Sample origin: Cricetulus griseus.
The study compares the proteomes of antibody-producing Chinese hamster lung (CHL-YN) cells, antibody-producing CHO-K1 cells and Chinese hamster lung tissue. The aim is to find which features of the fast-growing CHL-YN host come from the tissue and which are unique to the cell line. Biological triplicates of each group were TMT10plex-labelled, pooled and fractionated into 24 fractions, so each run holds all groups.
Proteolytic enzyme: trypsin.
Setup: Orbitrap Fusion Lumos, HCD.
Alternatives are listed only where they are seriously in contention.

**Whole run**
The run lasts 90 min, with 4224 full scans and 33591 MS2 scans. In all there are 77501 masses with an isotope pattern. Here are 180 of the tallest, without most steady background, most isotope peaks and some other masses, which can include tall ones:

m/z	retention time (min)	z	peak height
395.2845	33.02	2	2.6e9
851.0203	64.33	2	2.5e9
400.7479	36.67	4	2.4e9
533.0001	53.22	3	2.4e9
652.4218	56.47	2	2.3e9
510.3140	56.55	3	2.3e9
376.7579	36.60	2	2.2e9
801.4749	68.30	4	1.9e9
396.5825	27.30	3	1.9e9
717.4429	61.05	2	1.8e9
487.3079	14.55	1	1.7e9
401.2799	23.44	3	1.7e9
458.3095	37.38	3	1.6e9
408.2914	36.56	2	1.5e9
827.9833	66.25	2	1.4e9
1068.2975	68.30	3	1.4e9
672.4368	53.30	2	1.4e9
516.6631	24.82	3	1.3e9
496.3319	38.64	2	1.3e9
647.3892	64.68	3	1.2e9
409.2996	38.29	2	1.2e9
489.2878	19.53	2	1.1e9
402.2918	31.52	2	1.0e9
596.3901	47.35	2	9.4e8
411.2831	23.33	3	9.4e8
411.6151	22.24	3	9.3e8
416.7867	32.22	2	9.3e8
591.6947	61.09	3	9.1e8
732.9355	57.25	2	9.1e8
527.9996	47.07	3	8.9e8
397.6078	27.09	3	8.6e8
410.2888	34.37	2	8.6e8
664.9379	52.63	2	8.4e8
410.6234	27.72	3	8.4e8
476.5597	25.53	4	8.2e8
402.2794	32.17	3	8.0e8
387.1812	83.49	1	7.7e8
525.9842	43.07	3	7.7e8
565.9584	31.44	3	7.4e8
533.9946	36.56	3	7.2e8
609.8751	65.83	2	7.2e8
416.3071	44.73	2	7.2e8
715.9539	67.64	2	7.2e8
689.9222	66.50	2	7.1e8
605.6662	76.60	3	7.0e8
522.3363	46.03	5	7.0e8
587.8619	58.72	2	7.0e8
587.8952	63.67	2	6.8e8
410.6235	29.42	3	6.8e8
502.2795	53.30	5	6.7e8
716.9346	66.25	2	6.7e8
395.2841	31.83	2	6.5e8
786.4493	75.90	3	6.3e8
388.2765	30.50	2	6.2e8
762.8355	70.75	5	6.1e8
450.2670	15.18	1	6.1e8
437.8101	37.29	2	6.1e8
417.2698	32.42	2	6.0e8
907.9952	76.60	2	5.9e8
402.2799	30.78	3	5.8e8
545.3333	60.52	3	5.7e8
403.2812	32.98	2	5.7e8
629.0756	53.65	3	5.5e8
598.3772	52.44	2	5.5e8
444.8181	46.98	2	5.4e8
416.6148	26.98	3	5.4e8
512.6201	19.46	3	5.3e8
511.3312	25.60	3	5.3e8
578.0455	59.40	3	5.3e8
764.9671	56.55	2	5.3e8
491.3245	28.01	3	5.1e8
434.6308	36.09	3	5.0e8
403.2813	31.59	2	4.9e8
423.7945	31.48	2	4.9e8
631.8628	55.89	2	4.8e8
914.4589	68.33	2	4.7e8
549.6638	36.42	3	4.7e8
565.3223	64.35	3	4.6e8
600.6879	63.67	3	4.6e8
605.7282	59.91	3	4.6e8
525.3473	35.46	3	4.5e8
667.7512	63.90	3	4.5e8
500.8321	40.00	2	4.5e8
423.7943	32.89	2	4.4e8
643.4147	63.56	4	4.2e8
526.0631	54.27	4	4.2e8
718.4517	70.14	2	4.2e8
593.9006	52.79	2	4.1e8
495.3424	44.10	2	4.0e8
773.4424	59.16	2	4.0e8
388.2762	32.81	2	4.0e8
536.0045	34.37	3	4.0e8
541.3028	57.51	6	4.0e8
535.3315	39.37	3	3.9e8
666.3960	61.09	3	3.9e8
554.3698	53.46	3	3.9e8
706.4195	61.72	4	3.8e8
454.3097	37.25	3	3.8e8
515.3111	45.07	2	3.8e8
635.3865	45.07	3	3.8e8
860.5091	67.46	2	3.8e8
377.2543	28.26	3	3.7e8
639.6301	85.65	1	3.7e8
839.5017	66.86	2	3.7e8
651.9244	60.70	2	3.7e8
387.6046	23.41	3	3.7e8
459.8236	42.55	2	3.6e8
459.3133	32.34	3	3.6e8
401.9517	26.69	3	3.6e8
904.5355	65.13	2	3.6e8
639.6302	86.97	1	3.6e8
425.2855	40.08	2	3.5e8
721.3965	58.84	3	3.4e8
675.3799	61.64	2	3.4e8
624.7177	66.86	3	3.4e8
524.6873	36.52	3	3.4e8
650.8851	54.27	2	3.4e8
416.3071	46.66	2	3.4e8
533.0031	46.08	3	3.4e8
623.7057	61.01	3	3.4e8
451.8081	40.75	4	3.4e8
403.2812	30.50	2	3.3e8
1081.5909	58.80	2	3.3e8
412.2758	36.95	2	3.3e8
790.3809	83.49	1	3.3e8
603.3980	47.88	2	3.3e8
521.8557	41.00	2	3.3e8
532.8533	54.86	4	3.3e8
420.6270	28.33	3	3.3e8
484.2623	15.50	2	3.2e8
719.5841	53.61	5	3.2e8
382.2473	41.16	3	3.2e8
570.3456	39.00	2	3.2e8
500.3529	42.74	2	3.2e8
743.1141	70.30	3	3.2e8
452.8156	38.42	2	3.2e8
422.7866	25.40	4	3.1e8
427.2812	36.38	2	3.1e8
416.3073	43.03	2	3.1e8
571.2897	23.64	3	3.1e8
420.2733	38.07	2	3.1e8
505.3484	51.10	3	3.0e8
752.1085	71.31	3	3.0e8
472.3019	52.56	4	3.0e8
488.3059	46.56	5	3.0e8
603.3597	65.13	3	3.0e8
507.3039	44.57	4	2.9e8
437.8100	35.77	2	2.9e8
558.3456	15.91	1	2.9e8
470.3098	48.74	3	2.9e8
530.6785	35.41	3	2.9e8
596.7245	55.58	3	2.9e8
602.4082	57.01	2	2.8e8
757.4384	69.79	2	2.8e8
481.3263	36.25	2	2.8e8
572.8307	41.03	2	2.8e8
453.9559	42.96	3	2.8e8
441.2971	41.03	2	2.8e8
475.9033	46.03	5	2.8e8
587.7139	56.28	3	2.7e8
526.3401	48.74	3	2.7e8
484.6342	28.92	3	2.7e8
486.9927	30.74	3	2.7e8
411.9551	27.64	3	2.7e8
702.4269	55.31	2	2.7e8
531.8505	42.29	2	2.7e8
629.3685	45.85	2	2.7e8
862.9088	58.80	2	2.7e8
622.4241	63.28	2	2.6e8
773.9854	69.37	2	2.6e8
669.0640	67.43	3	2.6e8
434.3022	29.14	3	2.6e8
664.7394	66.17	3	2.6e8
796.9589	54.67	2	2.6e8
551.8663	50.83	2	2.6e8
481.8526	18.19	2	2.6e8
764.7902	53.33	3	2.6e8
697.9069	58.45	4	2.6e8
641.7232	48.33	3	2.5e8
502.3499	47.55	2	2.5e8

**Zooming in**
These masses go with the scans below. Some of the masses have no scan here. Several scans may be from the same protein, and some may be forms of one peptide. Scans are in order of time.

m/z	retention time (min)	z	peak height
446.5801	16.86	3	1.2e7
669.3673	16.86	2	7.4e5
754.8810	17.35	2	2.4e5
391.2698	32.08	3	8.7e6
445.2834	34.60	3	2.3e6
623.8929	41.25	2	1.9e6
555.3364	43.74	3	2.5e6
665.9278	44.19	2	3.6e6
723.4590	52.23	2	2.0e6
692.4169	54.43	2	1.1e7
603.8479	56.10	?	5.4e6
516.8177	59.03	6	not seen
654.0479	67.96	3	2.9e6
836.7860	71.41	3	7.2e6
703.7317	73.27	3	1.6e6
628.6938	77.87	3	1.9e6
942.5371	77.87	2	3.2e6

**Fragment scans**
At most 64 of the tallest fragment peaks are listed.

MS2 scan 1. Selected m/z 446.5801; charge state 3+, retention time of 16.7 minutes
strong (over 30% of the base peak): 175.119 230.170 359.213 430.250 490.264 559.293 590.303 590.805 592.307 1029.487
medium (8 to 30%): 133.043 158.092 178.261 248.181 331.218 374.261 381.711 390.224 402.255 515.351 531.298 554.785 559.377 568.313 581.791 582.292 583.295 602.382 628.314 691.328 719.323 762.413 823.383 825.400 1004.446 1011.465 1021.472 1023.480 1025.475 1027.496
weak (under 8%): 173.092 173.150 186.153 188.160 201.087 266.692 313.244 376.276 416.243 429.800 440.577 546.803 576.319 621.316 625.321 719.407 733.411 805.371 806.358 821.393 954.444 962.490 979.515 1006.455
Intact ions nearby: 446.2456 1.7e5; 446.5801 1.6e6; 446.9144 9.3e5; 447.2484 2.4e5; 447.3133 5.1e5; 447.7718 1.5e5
Annotation: 175.119 = y1 +R; 266.692 = y2²⁺ +K[+229.1629]; 390.224 = y4²⁺ +C[+57.0215]S; 979.515 = y6 +AE; 490.264 = y6²⁺; 359.213 = b1 +[+229.1629]-E; 430.250 = b2 +A; 559.293 = b3 +E; 719.323 = b4 +C[+57.0215]; 806.358 = b5 +S; 158.092 = y1-NH3; 515.351 = y2-NH3; 602.382 = y3-NH3; 762.413 = y4-NH3; 381.711 = y4-NH3²⁺; 962.490 = y6-NH3; 331.218 = a1; 402.255 = a2; 531.298 = a3; 691.328 = a4; 440.577 = precursor-H2O³⁺; 133.043 = imm(C(cam)); 230.170 = cleaved tag
First choice: [+229.1629]-EAEC[+57.0215]SK[+229.1629]R, probability 99%
From: Thimet oligopeptidase (Thop1, A0A9J7JTR1)

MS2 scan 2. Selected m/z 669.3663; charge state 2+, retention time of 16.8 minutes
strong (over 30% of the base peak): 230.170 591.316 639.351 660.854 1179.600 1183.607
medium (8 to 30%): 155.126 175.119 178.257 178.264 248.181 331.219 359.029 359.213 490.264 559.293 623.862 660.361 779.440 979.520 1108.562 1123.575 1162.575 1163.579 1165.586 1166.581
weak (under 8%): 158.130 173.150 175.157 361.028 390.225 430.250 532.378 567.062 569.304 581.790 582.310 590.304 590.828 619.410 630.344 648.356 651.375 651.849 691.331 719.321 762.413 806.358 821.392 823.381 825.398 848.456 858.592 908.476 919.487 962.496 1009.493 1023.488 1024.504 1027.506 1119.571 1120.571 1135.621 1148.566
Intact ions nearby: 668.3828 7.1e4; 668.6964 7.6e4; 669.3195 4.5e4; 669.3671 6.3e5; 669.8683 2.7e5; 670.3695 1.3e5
The same neutral mass as scan 1, at another charge and at about the same time. Recurring here: scan 1's b2, b3, b4, b5, y1, y4²⁺, y6 and y6²⁺.
Annotation: 175.119 = y1 +R; 532.378 = y2 +K[+229.1629]; 619.410 = y3 +S; 779.440 = y4 +C[+57.0215]; 390.225 = y4²⁺; 908.476 = y5 +E; 979.520 = y6 +A; 490.264 = y6²⁺; 359.213 = b1 +[+229.1629]-E; 430.250 = b2 +A; 559.293 = b3 +E; 719.321 = b4 +C[+57.0215]; 806.358 = b5 +S; 582.310 = b6²⁺ +K[+229.1629]; 762.413 = y4-NH3; 962.496 = y6-NH3; 331.219 = a1; 691.331 = a4; 660.361 = precursor-H2O²⁺; 660.854 = precursor-NH3²⁺; 230.170 = cleaved tag
First choice: [+229.1629]-EAEC[+57.0215]SK[+229.1629]R, probability 99%
From: Thimet oligopeptidase (Thop1, A0A9J7JTR1)

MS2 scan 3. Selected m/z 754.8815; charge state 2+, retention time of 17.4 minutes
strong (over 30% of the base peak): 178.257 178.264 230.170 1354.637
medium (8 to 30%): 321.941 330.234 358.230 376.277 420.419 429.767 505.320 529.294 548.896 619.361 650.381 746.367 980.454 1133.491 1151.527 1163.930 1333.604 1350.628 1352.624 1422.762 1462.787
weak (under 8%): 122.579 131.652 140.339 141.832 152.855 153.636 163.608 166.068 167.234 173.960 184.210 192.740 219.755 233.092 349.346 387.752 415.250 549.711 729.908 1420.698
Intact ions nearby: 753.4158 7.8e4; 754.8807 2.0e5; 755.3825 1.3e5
Annotation: 376.277 = y1 +K[+229.1629]; 505.320 = y2 +E; 619.361 = y3 +N; 980.454 = y6 +SNC[+57.0215]; 1151.527 = y8 +GN; 358.230 = b1 +[+229.1629]-Q; 415.250 = b2 +G; 529.294 = b3 +N; 1133.491 = b8; 330.234 = a1; 746.367 = precursor-NH3²⁺; 230.170 = cleaved tag
First choice: [+229.1629]-QGNSNC[+57.0215]NEK[+229.1629], probability 99%
From: RecQ-mediated genome instability protein 1 (Rmi1, G3IAT0)

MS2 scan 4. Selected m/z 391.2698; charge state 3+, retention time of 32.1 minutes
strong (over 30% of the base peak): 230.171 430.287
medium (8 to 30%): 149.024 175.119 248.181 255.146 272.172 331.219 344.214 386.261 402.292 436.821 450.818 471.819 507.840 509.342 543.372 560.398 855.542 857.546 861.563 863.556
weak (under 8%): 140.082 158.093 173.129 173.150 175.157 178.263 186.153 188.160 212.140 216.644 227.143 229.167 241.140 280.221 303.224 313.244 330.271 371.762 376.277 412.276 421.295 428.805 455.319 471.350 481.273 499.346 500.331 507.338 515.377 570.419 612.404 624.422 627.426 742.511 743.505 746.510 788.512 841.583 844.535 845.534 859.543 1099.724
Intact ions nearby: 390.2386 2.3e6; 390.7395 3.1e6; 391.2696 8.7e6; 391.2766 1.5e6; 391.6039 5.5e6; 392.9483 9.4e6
Annotation: none made
First choice: unassigned

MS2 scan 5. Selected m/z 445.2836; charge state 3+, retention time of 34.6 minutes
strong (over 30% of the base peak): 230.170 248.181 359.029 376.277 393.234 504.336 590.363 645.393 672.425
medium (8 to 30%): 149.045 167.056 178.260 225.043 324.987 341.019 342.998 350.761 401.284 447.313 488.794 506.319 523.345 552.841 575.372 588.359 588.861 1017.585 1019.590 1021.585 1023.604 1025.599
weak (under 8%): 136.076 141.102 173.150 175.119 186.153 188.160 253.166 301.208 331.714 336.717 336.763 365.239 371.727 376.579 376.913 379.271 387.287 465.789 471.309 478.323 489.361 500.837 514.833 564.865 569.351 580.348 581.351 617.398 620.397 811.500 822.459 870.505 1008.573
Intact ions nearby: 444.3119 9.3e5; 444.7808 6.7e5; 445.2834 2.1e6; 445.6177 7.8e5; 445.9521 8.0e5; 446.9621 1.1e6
Annotation: 376.277 = y1 +K[+229.1629]; 447.313 = y2 +A; 504.336 = y3 +G; 575.372 = y4 +A; 672.425 = y5 +P; 336.717 = y5²⁺; 471.309 = y7²⁺ +LR; 393.234 = b1 +[+229.1629]-Y; 506.319 = b2 +L; 331.714 = b3²⁺ +R; 811.500 = y6-NH3; 645.393 = b3-NH3; 371.727 = b4-NH3²⁺; 870.505 = b6-NH3; 365.239 = a1; 478.323 = a2; 136.076 = imm(Y); 230.170 = cleaved tag
First choice: [+229.1629]-YLRPAGAK[+229.1629], probability 99%
From: DNA mismatch repair protein (Msh2, A0A8C2QPM9)

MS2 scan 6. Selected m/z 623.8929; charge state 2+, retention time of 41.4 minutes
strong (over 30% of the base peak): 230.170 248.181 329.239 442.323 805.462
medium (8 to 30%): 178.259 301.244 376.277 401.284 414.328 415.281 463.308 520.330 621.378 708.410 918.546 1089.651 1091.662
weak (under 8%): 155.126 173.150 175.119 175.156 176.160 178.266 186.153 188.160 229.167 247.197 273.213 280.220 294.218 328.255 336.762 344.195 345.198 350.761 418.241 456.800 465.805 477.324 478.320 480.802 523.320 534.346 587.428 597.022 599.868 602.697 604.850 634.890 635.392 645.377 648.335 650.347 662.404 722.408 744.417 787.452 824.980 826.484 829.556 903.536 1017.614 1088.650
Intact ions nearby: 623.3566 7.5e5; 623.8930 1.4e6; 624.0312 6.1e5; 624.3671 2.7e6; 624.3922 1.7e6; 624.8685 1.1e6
Annotation: 376.277 = y1 +K[+229.1629]; 463.308 = y2 +S; 520.330 = y3 +G; 621.378 = y4 +T; 708.410 = y5 +S; 805.462 = y6 +P; 918.546 = y7 +I; 329.239 = b1 +[+229.1629]-V; 442.323 = b2 +I; 787.452 = y6-H2O; 301.244 = a1; 414.328 = a2; 230.170 = cleaved tag
First choice: [+229.1629]-VIPSTGSK[+229.1629], probability 99%
From: Actin cross-linking family 7 (Macf1, A0A9J7GP70)

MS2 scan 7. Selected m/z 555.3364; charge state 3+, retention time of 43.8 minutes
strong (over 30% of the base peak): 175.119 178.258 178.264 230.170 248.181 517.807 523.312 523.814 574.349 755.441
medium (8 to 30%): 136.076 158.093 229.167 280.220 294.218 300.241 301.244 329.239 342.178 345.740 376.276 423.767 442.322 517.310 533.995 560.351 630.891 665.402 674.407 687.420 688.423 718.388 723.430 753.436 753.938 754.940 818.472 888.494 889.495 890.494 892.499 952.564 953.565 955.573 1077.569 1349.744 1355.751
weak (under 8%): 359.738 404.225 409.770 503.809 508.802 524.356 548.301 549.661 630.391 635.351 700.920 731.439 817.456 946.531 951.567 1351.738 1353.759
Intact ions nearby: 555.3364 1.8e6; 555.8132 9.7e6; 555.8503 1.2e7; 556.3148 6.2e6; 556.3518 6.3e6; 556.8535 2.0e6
Annotation: 175.119 = y1 +R; 404.225 = y4 +SAA; 517.310 = y5 +I; 630.391 = y6 +L; 731.439 = y7 +T; 818.472 = y8 +S; 946.531 = y9 +Q; 1077.569 = y10 +M; 294.218 = b1²⁺ +[+229.1629]-K[+229.1629]; 359.738 = b2²⁺ +M; 423.767 = b3²⁺ +Q; 517.807 = b5²⁺ +ST; 574.349 = b6²⁺ +L; 630.891 = b7²⁺ +I; 674.407 = b8²⁺ +S; 158.093 = y1-NH3; 508.802 = b5-H2O²⁺; 665.402 = b8-H2O²⁺; 700.920 = b9-H2O²⁺; 549.661 = precursor-NH3³⁺; 230.170 = cleaved tag
First choice: [+229.1629]-K[+229.1629]MQSTLISAAR, probability 99%
From: DNA mismatch repair protein (Msh2, A0A8C2QPM9)

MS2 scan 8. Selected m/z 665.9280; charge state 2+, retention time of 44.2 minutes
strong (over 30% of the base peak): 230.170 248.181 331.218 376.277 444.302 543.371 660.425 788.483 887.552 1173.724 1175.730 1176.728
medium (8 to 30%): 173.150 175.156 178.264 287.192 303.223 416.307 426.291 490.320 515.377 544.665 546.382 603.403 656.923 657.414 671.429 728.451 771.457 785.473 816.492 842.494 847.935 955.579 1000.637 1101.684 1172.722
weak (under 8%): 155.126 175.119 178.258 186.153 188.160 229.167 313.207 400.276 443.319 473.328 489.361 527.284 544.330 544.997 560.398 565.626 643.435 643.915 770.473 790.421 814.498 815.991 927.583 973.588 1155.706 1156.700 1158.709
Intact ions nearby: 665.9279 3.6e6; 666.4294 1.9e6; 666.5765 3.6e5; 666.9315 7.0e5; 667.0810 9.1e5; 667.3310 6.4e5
Annotation: 376.277 = y1 +K[+229.1629]; 489.361 = y2 +I; 546.382 = y3 +G; 603.403 = y4 +G; 660.425 = y5 +G; 788.483 = y6 +Q; 887.552 = y7 +V; 1000.637 = y8 +I; 331.218 = b1 +[+229.1629]-T; 444.302 = b2 +I; 543.371 = b3 +V; 671.429 = b4 +Q; 728.451 = b5 +G; 785.473 = b6 +G; 842.494 = b7 +G; 955.579 = b8 +I; 771.457 = y6-NH3; 426.291 = b2-H2O; 303.223 = a1; 416.307 = a2; 515.377 = a3; 643.435 = a4; 814.498 = a7; 927.583 = a8; 656.923 = precursor-H2O²⁺; 657.414 = precursor-NH3²⁺; 230.170 = cleaved tag
First choice: [+229.1629]-TIVQGGGIK[+229.1629], probability 99%
From: Rap1 GTPase-GDP dissociation stimulator 1 (Rap1gds1, A0A8C2MCG1)

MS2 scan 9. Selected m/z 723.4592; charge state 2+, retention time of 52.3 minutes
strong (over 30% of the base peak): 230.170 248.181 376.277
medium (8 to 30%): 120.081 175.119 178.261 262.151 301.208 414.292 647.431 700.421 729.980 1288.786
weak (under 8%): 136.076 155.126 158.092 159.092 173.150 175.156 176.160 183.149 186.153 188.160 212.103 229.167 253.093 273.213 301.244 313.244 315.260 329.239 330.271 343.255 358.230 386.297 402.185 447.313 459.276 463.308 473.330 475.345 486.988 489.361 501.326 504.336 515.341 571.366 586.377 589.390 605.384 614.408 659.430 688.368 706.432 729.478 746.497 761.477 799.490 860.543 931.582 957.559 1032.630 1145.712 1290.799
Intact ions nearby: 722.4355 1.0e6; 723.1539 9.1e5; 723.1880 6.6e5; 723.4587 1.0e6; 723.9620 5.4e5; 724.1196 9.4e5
Annotation: 376.277 = y1 +K[+229.1629]; 489.361 = y2 +L; 647.431 = y4 +GT; 746.497 = y5 +V; 860.543 = y6 +N; 931.582 = y7 +A; 1032.630 = y8 +T; 1145.712 = y9 +I; 301.208 = b1 +[+229.1629]-A; 414.292 = b2 +I; 515.341 = b3 +T; 586.377 = b4 +A; 700.421 = b5 +N; 799.490 = b6 +V; 957.559 = b8 +GT; 729.478 = y5-NH3; 273.213 = a1; 386.297 = a2; 230.170 = cleaved tag
First choice: [+229.1629]-AITANVGTLK[+229.1629], probability 99%
From: Actin cross-linking family 7 (Macf1, A0A9J7GP70)

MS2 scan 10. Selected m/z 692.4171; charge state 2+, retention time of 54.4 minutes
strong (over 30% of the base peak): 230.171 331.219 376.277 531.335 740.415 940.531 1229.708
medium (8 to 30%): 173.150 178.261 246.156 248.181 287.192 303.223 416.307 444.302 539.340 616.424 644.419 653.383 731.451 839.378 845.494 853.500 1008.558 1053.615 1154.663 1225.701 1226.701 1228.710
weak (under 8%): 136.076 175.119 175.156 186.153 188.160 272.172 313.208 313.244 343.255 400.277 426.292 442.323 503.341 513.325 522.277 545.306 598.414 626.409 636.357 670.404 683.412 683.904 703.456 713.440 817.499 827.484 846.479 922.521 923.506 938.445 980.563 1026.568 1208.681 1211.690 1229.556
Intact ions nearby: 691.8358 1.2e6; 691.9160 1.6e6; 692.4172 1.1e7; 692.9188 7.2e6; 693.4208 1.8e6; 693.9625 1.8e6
Annotation: 376.277 = y1 +K[+229.1629]; 539.340 = y2 +Y; 653.383 = y3 +N; 740.415 = y4 +S; 853.500 = y5 +L; 940.531 = y6 +S; 1053.615 = y7 +I; 331.219 = b1 +[+229.1629]-T; 444.302 = b2 +I; 531.335 = b3 +S; 644.419 = b4 +L; 731.451 = b5 +S; 845.494 = b6 +N; 1008.558 = b7 +Y; 636.357 = y3-NH3; 922.521 = y6-H2O; 923.506 = y6-NH3; 426.292 = b2-H2O; 513.325 = b3-H2O; 626.409 = b4-H2O; 713.440 = b5-H2O; 827.484 = b6-H2O; 303.223 = a1; 416.307 = a2; 503.341 = a3; 616.424 = a4; 703.456 = a5; 817.499 = a6; 980.563 = a7; 683.412 = precursor-H2O²⁺; 683.904 = precursor-NH3²⁺; 136.076 = imm(Y); 230.171 = cleaved tag
First choice: [+229.1629]-TISLSNYK[+229.1629], probability 99%
From: NADH-ubiquinone oxidoreductase chain 5 (ND5, C9VZQ4)

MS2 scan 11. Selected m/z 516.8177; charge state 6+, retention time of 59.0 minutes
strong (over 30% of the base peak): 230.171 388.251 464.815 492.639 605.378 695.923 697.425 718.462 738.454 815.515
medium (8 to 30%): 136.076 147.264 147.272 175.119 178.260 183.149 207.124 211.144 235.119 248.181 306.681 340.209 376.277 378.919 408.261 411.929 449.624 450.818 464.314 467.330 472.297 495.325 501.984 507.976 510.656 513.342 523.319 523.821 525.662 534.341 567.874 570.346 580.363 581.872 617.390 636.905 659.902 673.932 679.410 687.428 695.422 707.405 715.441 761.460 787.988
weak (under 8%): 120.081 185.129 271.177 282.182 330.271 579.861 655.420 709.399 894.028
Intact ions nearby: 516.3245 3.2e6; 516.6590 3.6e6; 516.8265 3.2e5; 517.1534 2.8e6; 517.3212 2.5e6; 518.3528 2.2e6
Annotation: 175.119 = y1 +R; 534.341 = y4 +FVI; 605.378 = y5 +A; 718.462 = y6 +L; 815.515 = y7 +P; 408.261 = y7²⁺; 655.420 = y9²⁺ +K[+229.1629]H; 761.460 = y11²⁺ +PD; 507.976 = y11³⁺; 472.297 = b2 +[+229.1629]-LE; 464.815 = b4²⁺ +VK[+229.1629]; 513.342 = b5²⁺ +P; 581.872 = b6²⁺ +H; 388.251 = b6³⁺; 617.390 = b7²⁺ +A; 411.929 = b7³⁺; 673.932 = b8²⁺ +L; 449.624 = b8³⁺; 738.454 = b9²⁺ +E; 492.639 = b9³⁺; 787.988 = b10²⁺ +V; 525.662 = b10³⁺; 894.028 = b12²⁺ +PD; 715.441 = b13³⁺ +K[+229.1629]; 271.177 = y2-NH3; 183.149 = int PL-CO; 185.129 = int AL; 207.124 = int PH-CO; 211.144 = int PL; 235.119 = int PH; 282.182 = int PLA; 467.330 = int K[+229.1629]H-CO; 495.325 = int K[+229.1629]H; 570.346 = int PDK[+229.1629]; 707.405 = int PDK[+229.1629]H; 120.081 = imm(F); 230.171 = cleaved tag
First choice: [+229.1629]-LEVK[+229.1629]PHALEVPDK[+229.1629]HPLAFVIR, probability 99%
From: Large ribosomal subunit protein uL30 (Rpl7l1, G3HR61)

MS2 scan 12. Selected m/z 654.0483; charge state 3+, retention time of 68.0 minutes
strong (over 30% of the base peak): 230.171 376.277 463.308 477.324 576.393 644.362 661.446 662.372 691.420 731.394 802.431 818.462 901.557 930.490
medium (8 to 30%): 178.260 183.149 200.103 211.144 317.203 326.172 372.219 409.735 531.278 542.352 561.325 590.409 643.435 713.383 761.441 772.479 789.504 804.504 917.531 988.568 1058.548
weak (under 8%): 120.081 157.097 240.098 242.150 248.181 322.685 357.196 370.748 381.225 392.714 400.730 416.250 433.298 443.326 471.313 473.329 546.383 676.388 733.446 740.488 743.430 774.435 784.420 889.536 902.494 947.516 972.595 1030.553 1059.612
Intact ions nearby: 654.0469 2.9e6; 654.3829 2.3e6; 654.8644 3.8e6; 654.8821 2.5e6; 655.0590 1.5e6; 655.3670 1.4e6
Annotation: 376.277 = y1 +K[+229.1629]; 477.324 = y2 +T; 590.409 = y3 +L; 661.446 = y4 +A; 789.504 = y5 +Q; 416.250 = b1 +[+229.1629]-W; 531.278 = b2 +D; 644.362 = b3 +L; 731.394 = b4 +S; 802.431 = b5 +A; 930.490 = b6 +Q; 1058.548 = b7 +Q; 643.435 = y4-H2O; 772.479 = y5-NH3; 713.383 = b4-H2O; 784.420 = b5-H2O; 774.435 = a5; 902.494 = a6; 1030.553 = a7; 230.171 = cleaved tag
First choice: [+229.1629]-WDLSAQQIQALTK[+229.1629], probability 99%
From: Thimet oligopeptidase (Thop1, A0A9J7JTR1)
Apparently also in the isolation window: [+229.1629]-SPFTVGVAAPLDLSK[+229.1629] (3+), giving 463.308 = y2; 561.325 = b3; 576.393 = y3; 662.372 = b4; 691.420 = y4; 761.441 = b5; 804.504 = y5; 818.462 = b6; 901.557 = y6; 917.531 = b7; 972.595 = y7; 988.568 = b8; 1059.612 = b9

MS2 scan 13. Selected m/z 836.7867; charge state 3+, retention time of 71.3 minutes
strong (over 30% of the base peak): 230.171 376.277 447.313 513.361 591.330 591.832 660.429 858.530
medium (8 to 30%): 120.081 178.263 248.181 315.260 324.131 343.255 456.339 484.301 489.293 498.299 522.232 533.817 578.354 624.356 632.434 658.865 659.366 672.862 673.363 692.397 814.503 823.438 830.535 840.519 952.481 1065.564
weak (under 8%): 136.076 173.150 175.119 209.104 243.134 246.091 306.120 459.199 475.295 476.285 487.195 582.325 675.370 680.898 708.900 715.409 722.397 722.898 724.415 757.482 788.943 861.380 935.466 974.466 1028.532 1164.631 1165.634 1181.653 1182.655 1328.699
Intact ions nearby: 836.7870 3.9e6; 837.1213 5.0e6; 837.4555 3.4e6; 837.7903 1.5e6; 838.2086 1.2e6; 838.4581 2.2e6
Annotation: 376.277 = y1 +K[+229.1629]; 447.313 = y2 +A; 578.354 = y3 +M; 692.397 = y4 +N; 823.438 = y5 +M; 952.481 = y6 +E; 1065.564 = y7 +L; 1164.631 = y8 +V; 343.255 = b1 +[+229.1629]-L; 456.339 = b2 +L; 513.361 = b3 +G; 660.429 = b4 +F; 757.482 = b5 +P; 858.530 = b6 +T; 498.299 = b7²⁺ +H; 533.817 = b8²⁺ +A; 1181.653 = b9 +D; 591.330 = b9²⁺; 672.862 = b10²⁺ +Y; 722.397 = b11²⁺ +V; 675.370 = y4-NH3; 840.519 = b6-H2O; 489.293 = b7-H2O²⁺; 582.325 = b9-H2O²⁺; 315.260 = a1; 632.434 = a4; 830.535 = a6; 209.104 = int HA; 243.134 = int LE; 246.091 = int MN; 324.131 = int HAD; 487.195 = int HADY; 522.232 = int PTHAD; 120.081 = imm(F); 136.076 = imm(Y); 230.171 = cleaved tag; 591.832 = b9²⁺ M+1; 673.363 = b10²⁺ M+1; 722.898 = b11²⁺ M+1; 1165.634 = y8 M+1; 1182.655 = b9 M+1
First choice: [+229.1629]-LLGFPTHADYVLEMNMAK[+229.1629], probability 99%
From: Thimet oligopeptidase (Thop1, A0A9J7JTR1)

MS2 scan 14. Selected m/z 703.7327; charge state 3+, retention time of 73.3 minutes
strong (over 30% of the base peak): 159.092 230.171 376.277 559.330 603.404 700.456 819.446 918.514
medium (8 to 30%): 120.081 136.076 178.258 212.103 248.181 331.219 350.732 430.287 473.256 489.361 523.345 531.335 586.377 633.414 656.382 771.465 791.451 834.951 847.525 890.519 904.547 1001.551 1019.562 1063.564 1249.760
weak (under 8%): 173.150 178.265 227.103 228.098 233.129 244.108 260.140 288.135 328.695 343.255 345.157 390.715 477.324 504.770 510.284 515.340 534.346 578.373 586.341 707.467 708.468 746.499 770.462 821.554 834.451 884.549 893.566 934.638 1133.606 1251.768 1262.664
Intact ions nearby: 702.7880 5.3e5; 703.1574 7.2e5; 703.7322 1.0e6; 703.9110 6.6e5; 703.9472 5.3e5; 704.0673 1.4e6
Annotation: 376.277 = y1 +K[+229.1629]; 489.361 = y2 +L; 603.404 = y3 +N; 700.456 = y4 +P; 350.732 = y4²⁺; 847.525 = y5 +F; 904.547 = y6 +G; 331.219 = b1 +[+229.1629]-T; 430.287 = b2 +V; 559.330 = b3 +E; 656.382 = b4 +P; 819.446 = b5 +Y; 918.514 = b6 +V; 1019.562 = b7 +T; 1262.664 = b9 +WG; 586.377 = y3-NH3; 1001.551 = b7-H2O; 531.335 = a3; 791.451 = a5; 890.519 = a6; 212.103 = int PN; 227.103 = int EP; 244.108 = int WG; 260.140 = int TW-CO; 288.135 = int TW; 345.157 = int TWG; 120.081 = imm(F); 136.076 = imm(Y); 159.092 = imm(W); 230.171 = cleaved tag
First choice: [+229.1629]-TVEPYVTWGFPNLK[+229.1629], probability 99%
From: Large ribosomal subunit protein uL30 (Rpl7l1, G3HR61)

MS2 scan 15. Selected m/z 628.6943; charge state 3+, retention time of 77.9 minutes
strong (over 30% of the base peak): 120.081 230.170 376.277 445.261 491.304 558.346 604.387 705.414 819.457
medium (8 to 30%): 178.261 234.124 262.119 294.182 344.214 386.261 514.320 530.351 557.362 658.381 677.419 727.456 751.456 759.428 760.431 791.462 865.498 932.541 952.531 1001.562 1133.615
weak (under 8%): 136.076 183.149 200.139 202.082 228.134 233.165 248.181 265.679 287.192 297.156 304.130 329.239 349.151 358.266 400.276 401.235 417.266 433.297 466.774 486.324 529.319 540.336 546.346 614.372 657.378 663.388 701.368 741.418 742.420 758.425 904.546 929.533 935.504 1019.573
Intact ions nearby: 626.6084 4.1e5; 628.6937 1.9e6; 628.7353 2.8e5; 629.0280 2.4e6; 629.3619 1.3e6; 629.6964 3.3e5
Annotation: 376.277 = y1 +K[+229.1629]; 491.304 = y2 +D; 604.387 = y3 +L; 751.456 = y4 +F; 865.498 = y5 +N; 952.531 = y6 +S; 344.214 = b1 +[+229.1629]-N; 445.261 = b2 +T; 558.346 = b3 +L; 705.414 = b4 +F; 819.457 = b5 +N; 932.541 = b6 +L; 1019.573 = b7 +S; 1133.615 = b8 +N; 358.266 = y1-H2O; 294.182 = y3-NH3²⁺; 935.504 = y6-NH3; 540.336 = b3-H2O; 1001.562 = b7-H2O; 417.266 = a2; 530.351 = a3; 677.419 = a4; 791.462 = a5; 904.546 = a6; 200.139 = int NL-CO; 202.082 = int SN; 228.134 = int NL; 234.124 = int FN-CO; 262.119 = int FN; 349.151 = int SNF; 120.081 = imm(F); 230.170 = cleaved tag
First choice: [+229.1629]-NTLFNLSNFLDK[+229.1629], probability 99%
From: Phosphatidylinositol-binding clathrin assembly protein (H671_3g9101, A0A061I9Y3)

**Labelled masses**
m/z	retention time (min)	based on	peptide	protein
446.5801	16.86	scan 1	[+229.1629]-EAEC[+57.0215]SK[+229.1629]R	Thop1
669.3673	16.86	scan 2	[+229.1629]-EAEC[+57.0215]SK[+229.1629]R	Thop1
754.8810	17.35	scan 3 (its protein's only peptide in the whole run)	[+229.1629]-QGNSNC[+57.0215]NEK[+229.1629]	Rmi1 (rests on one peptide)
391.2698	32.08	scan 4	unknown	-
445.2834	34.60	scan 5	[+229.1629]-YLRPAGAK[+229.1629]	Msh2
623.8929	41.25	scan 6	[+229.1629]-VIPSTGSK[+229.1629]	Macf1
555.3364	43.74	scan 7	[+229.1629]-K[+229.1629]MQSTLISAAR	Msh2
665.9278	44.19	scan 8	[+229.1629]-TIVQGGGIK[+229.1629]	Rap1gds1
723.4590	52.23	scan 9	[+229.1629]-AITANVGTLK[+229.1629]	Macf1
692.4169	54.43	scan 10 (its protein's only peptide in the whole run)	[+229.1629]-TISLSNYK[+229.1629]	ND5 (rests on one peptide)
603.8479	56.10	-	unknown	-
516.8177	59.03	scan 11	[+229.1629]-LEVK[+229.1629]PHALEVPDK[+229.1629]HPLAFVIR	Rpl7l1
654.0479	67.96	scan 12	[+229.1629]-WDLSAQQIQALTK[+229.1629]	Thop1
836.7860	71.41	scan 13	[+229.1629]-LLGFPTHADYVLEMNMAK[+229.1629]	Thop1
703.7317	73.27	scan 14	[+229.1629]-TVEPYVTWGFPNLK[+229.1629]	Rpl7l1
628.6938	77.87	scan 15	[+229.1629]-NTLFNLSNFLDK[+229.1629]	Phosphatidylinositol-binding clathrin assembly protein (A0A061I9Y3)
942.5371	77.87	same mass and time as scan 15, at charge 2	[+229.1629]-NTLFNLSNFLDK[+229.1629]	Phosphatidylinositol-binding clathrin assembly protein (A0A061I9Y3)

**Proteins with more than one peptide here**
- Scans 1, 2, 12 and 13: 3 peptides of Thimet oligopeptidase (Thop1, A0A9J7JTR1). These scans cover residues 26-38, 281-298 and 330-336 of its 699 residues.
- Scans 5 and 7: 2 peptides of DNA mismatch repair protein (Msh2, A0A8C2QPM9). These scans cover residues 66-73 and 491-501 of its 934 residues.
- Scans 6 and 9: 2 peptides of Actin cross-linking family 7 (Macf1, A0A9J7GP70). These scans cover residues 2093-2102 and 7336-7343 of its 7463 residues.
- Scans 11 and 14: 2 peptides of Large ribosomal subunit protein uL30 (Rpl7l1, G3HR61). These scans cover residues 72-92 and 133-146 of its 246 residues.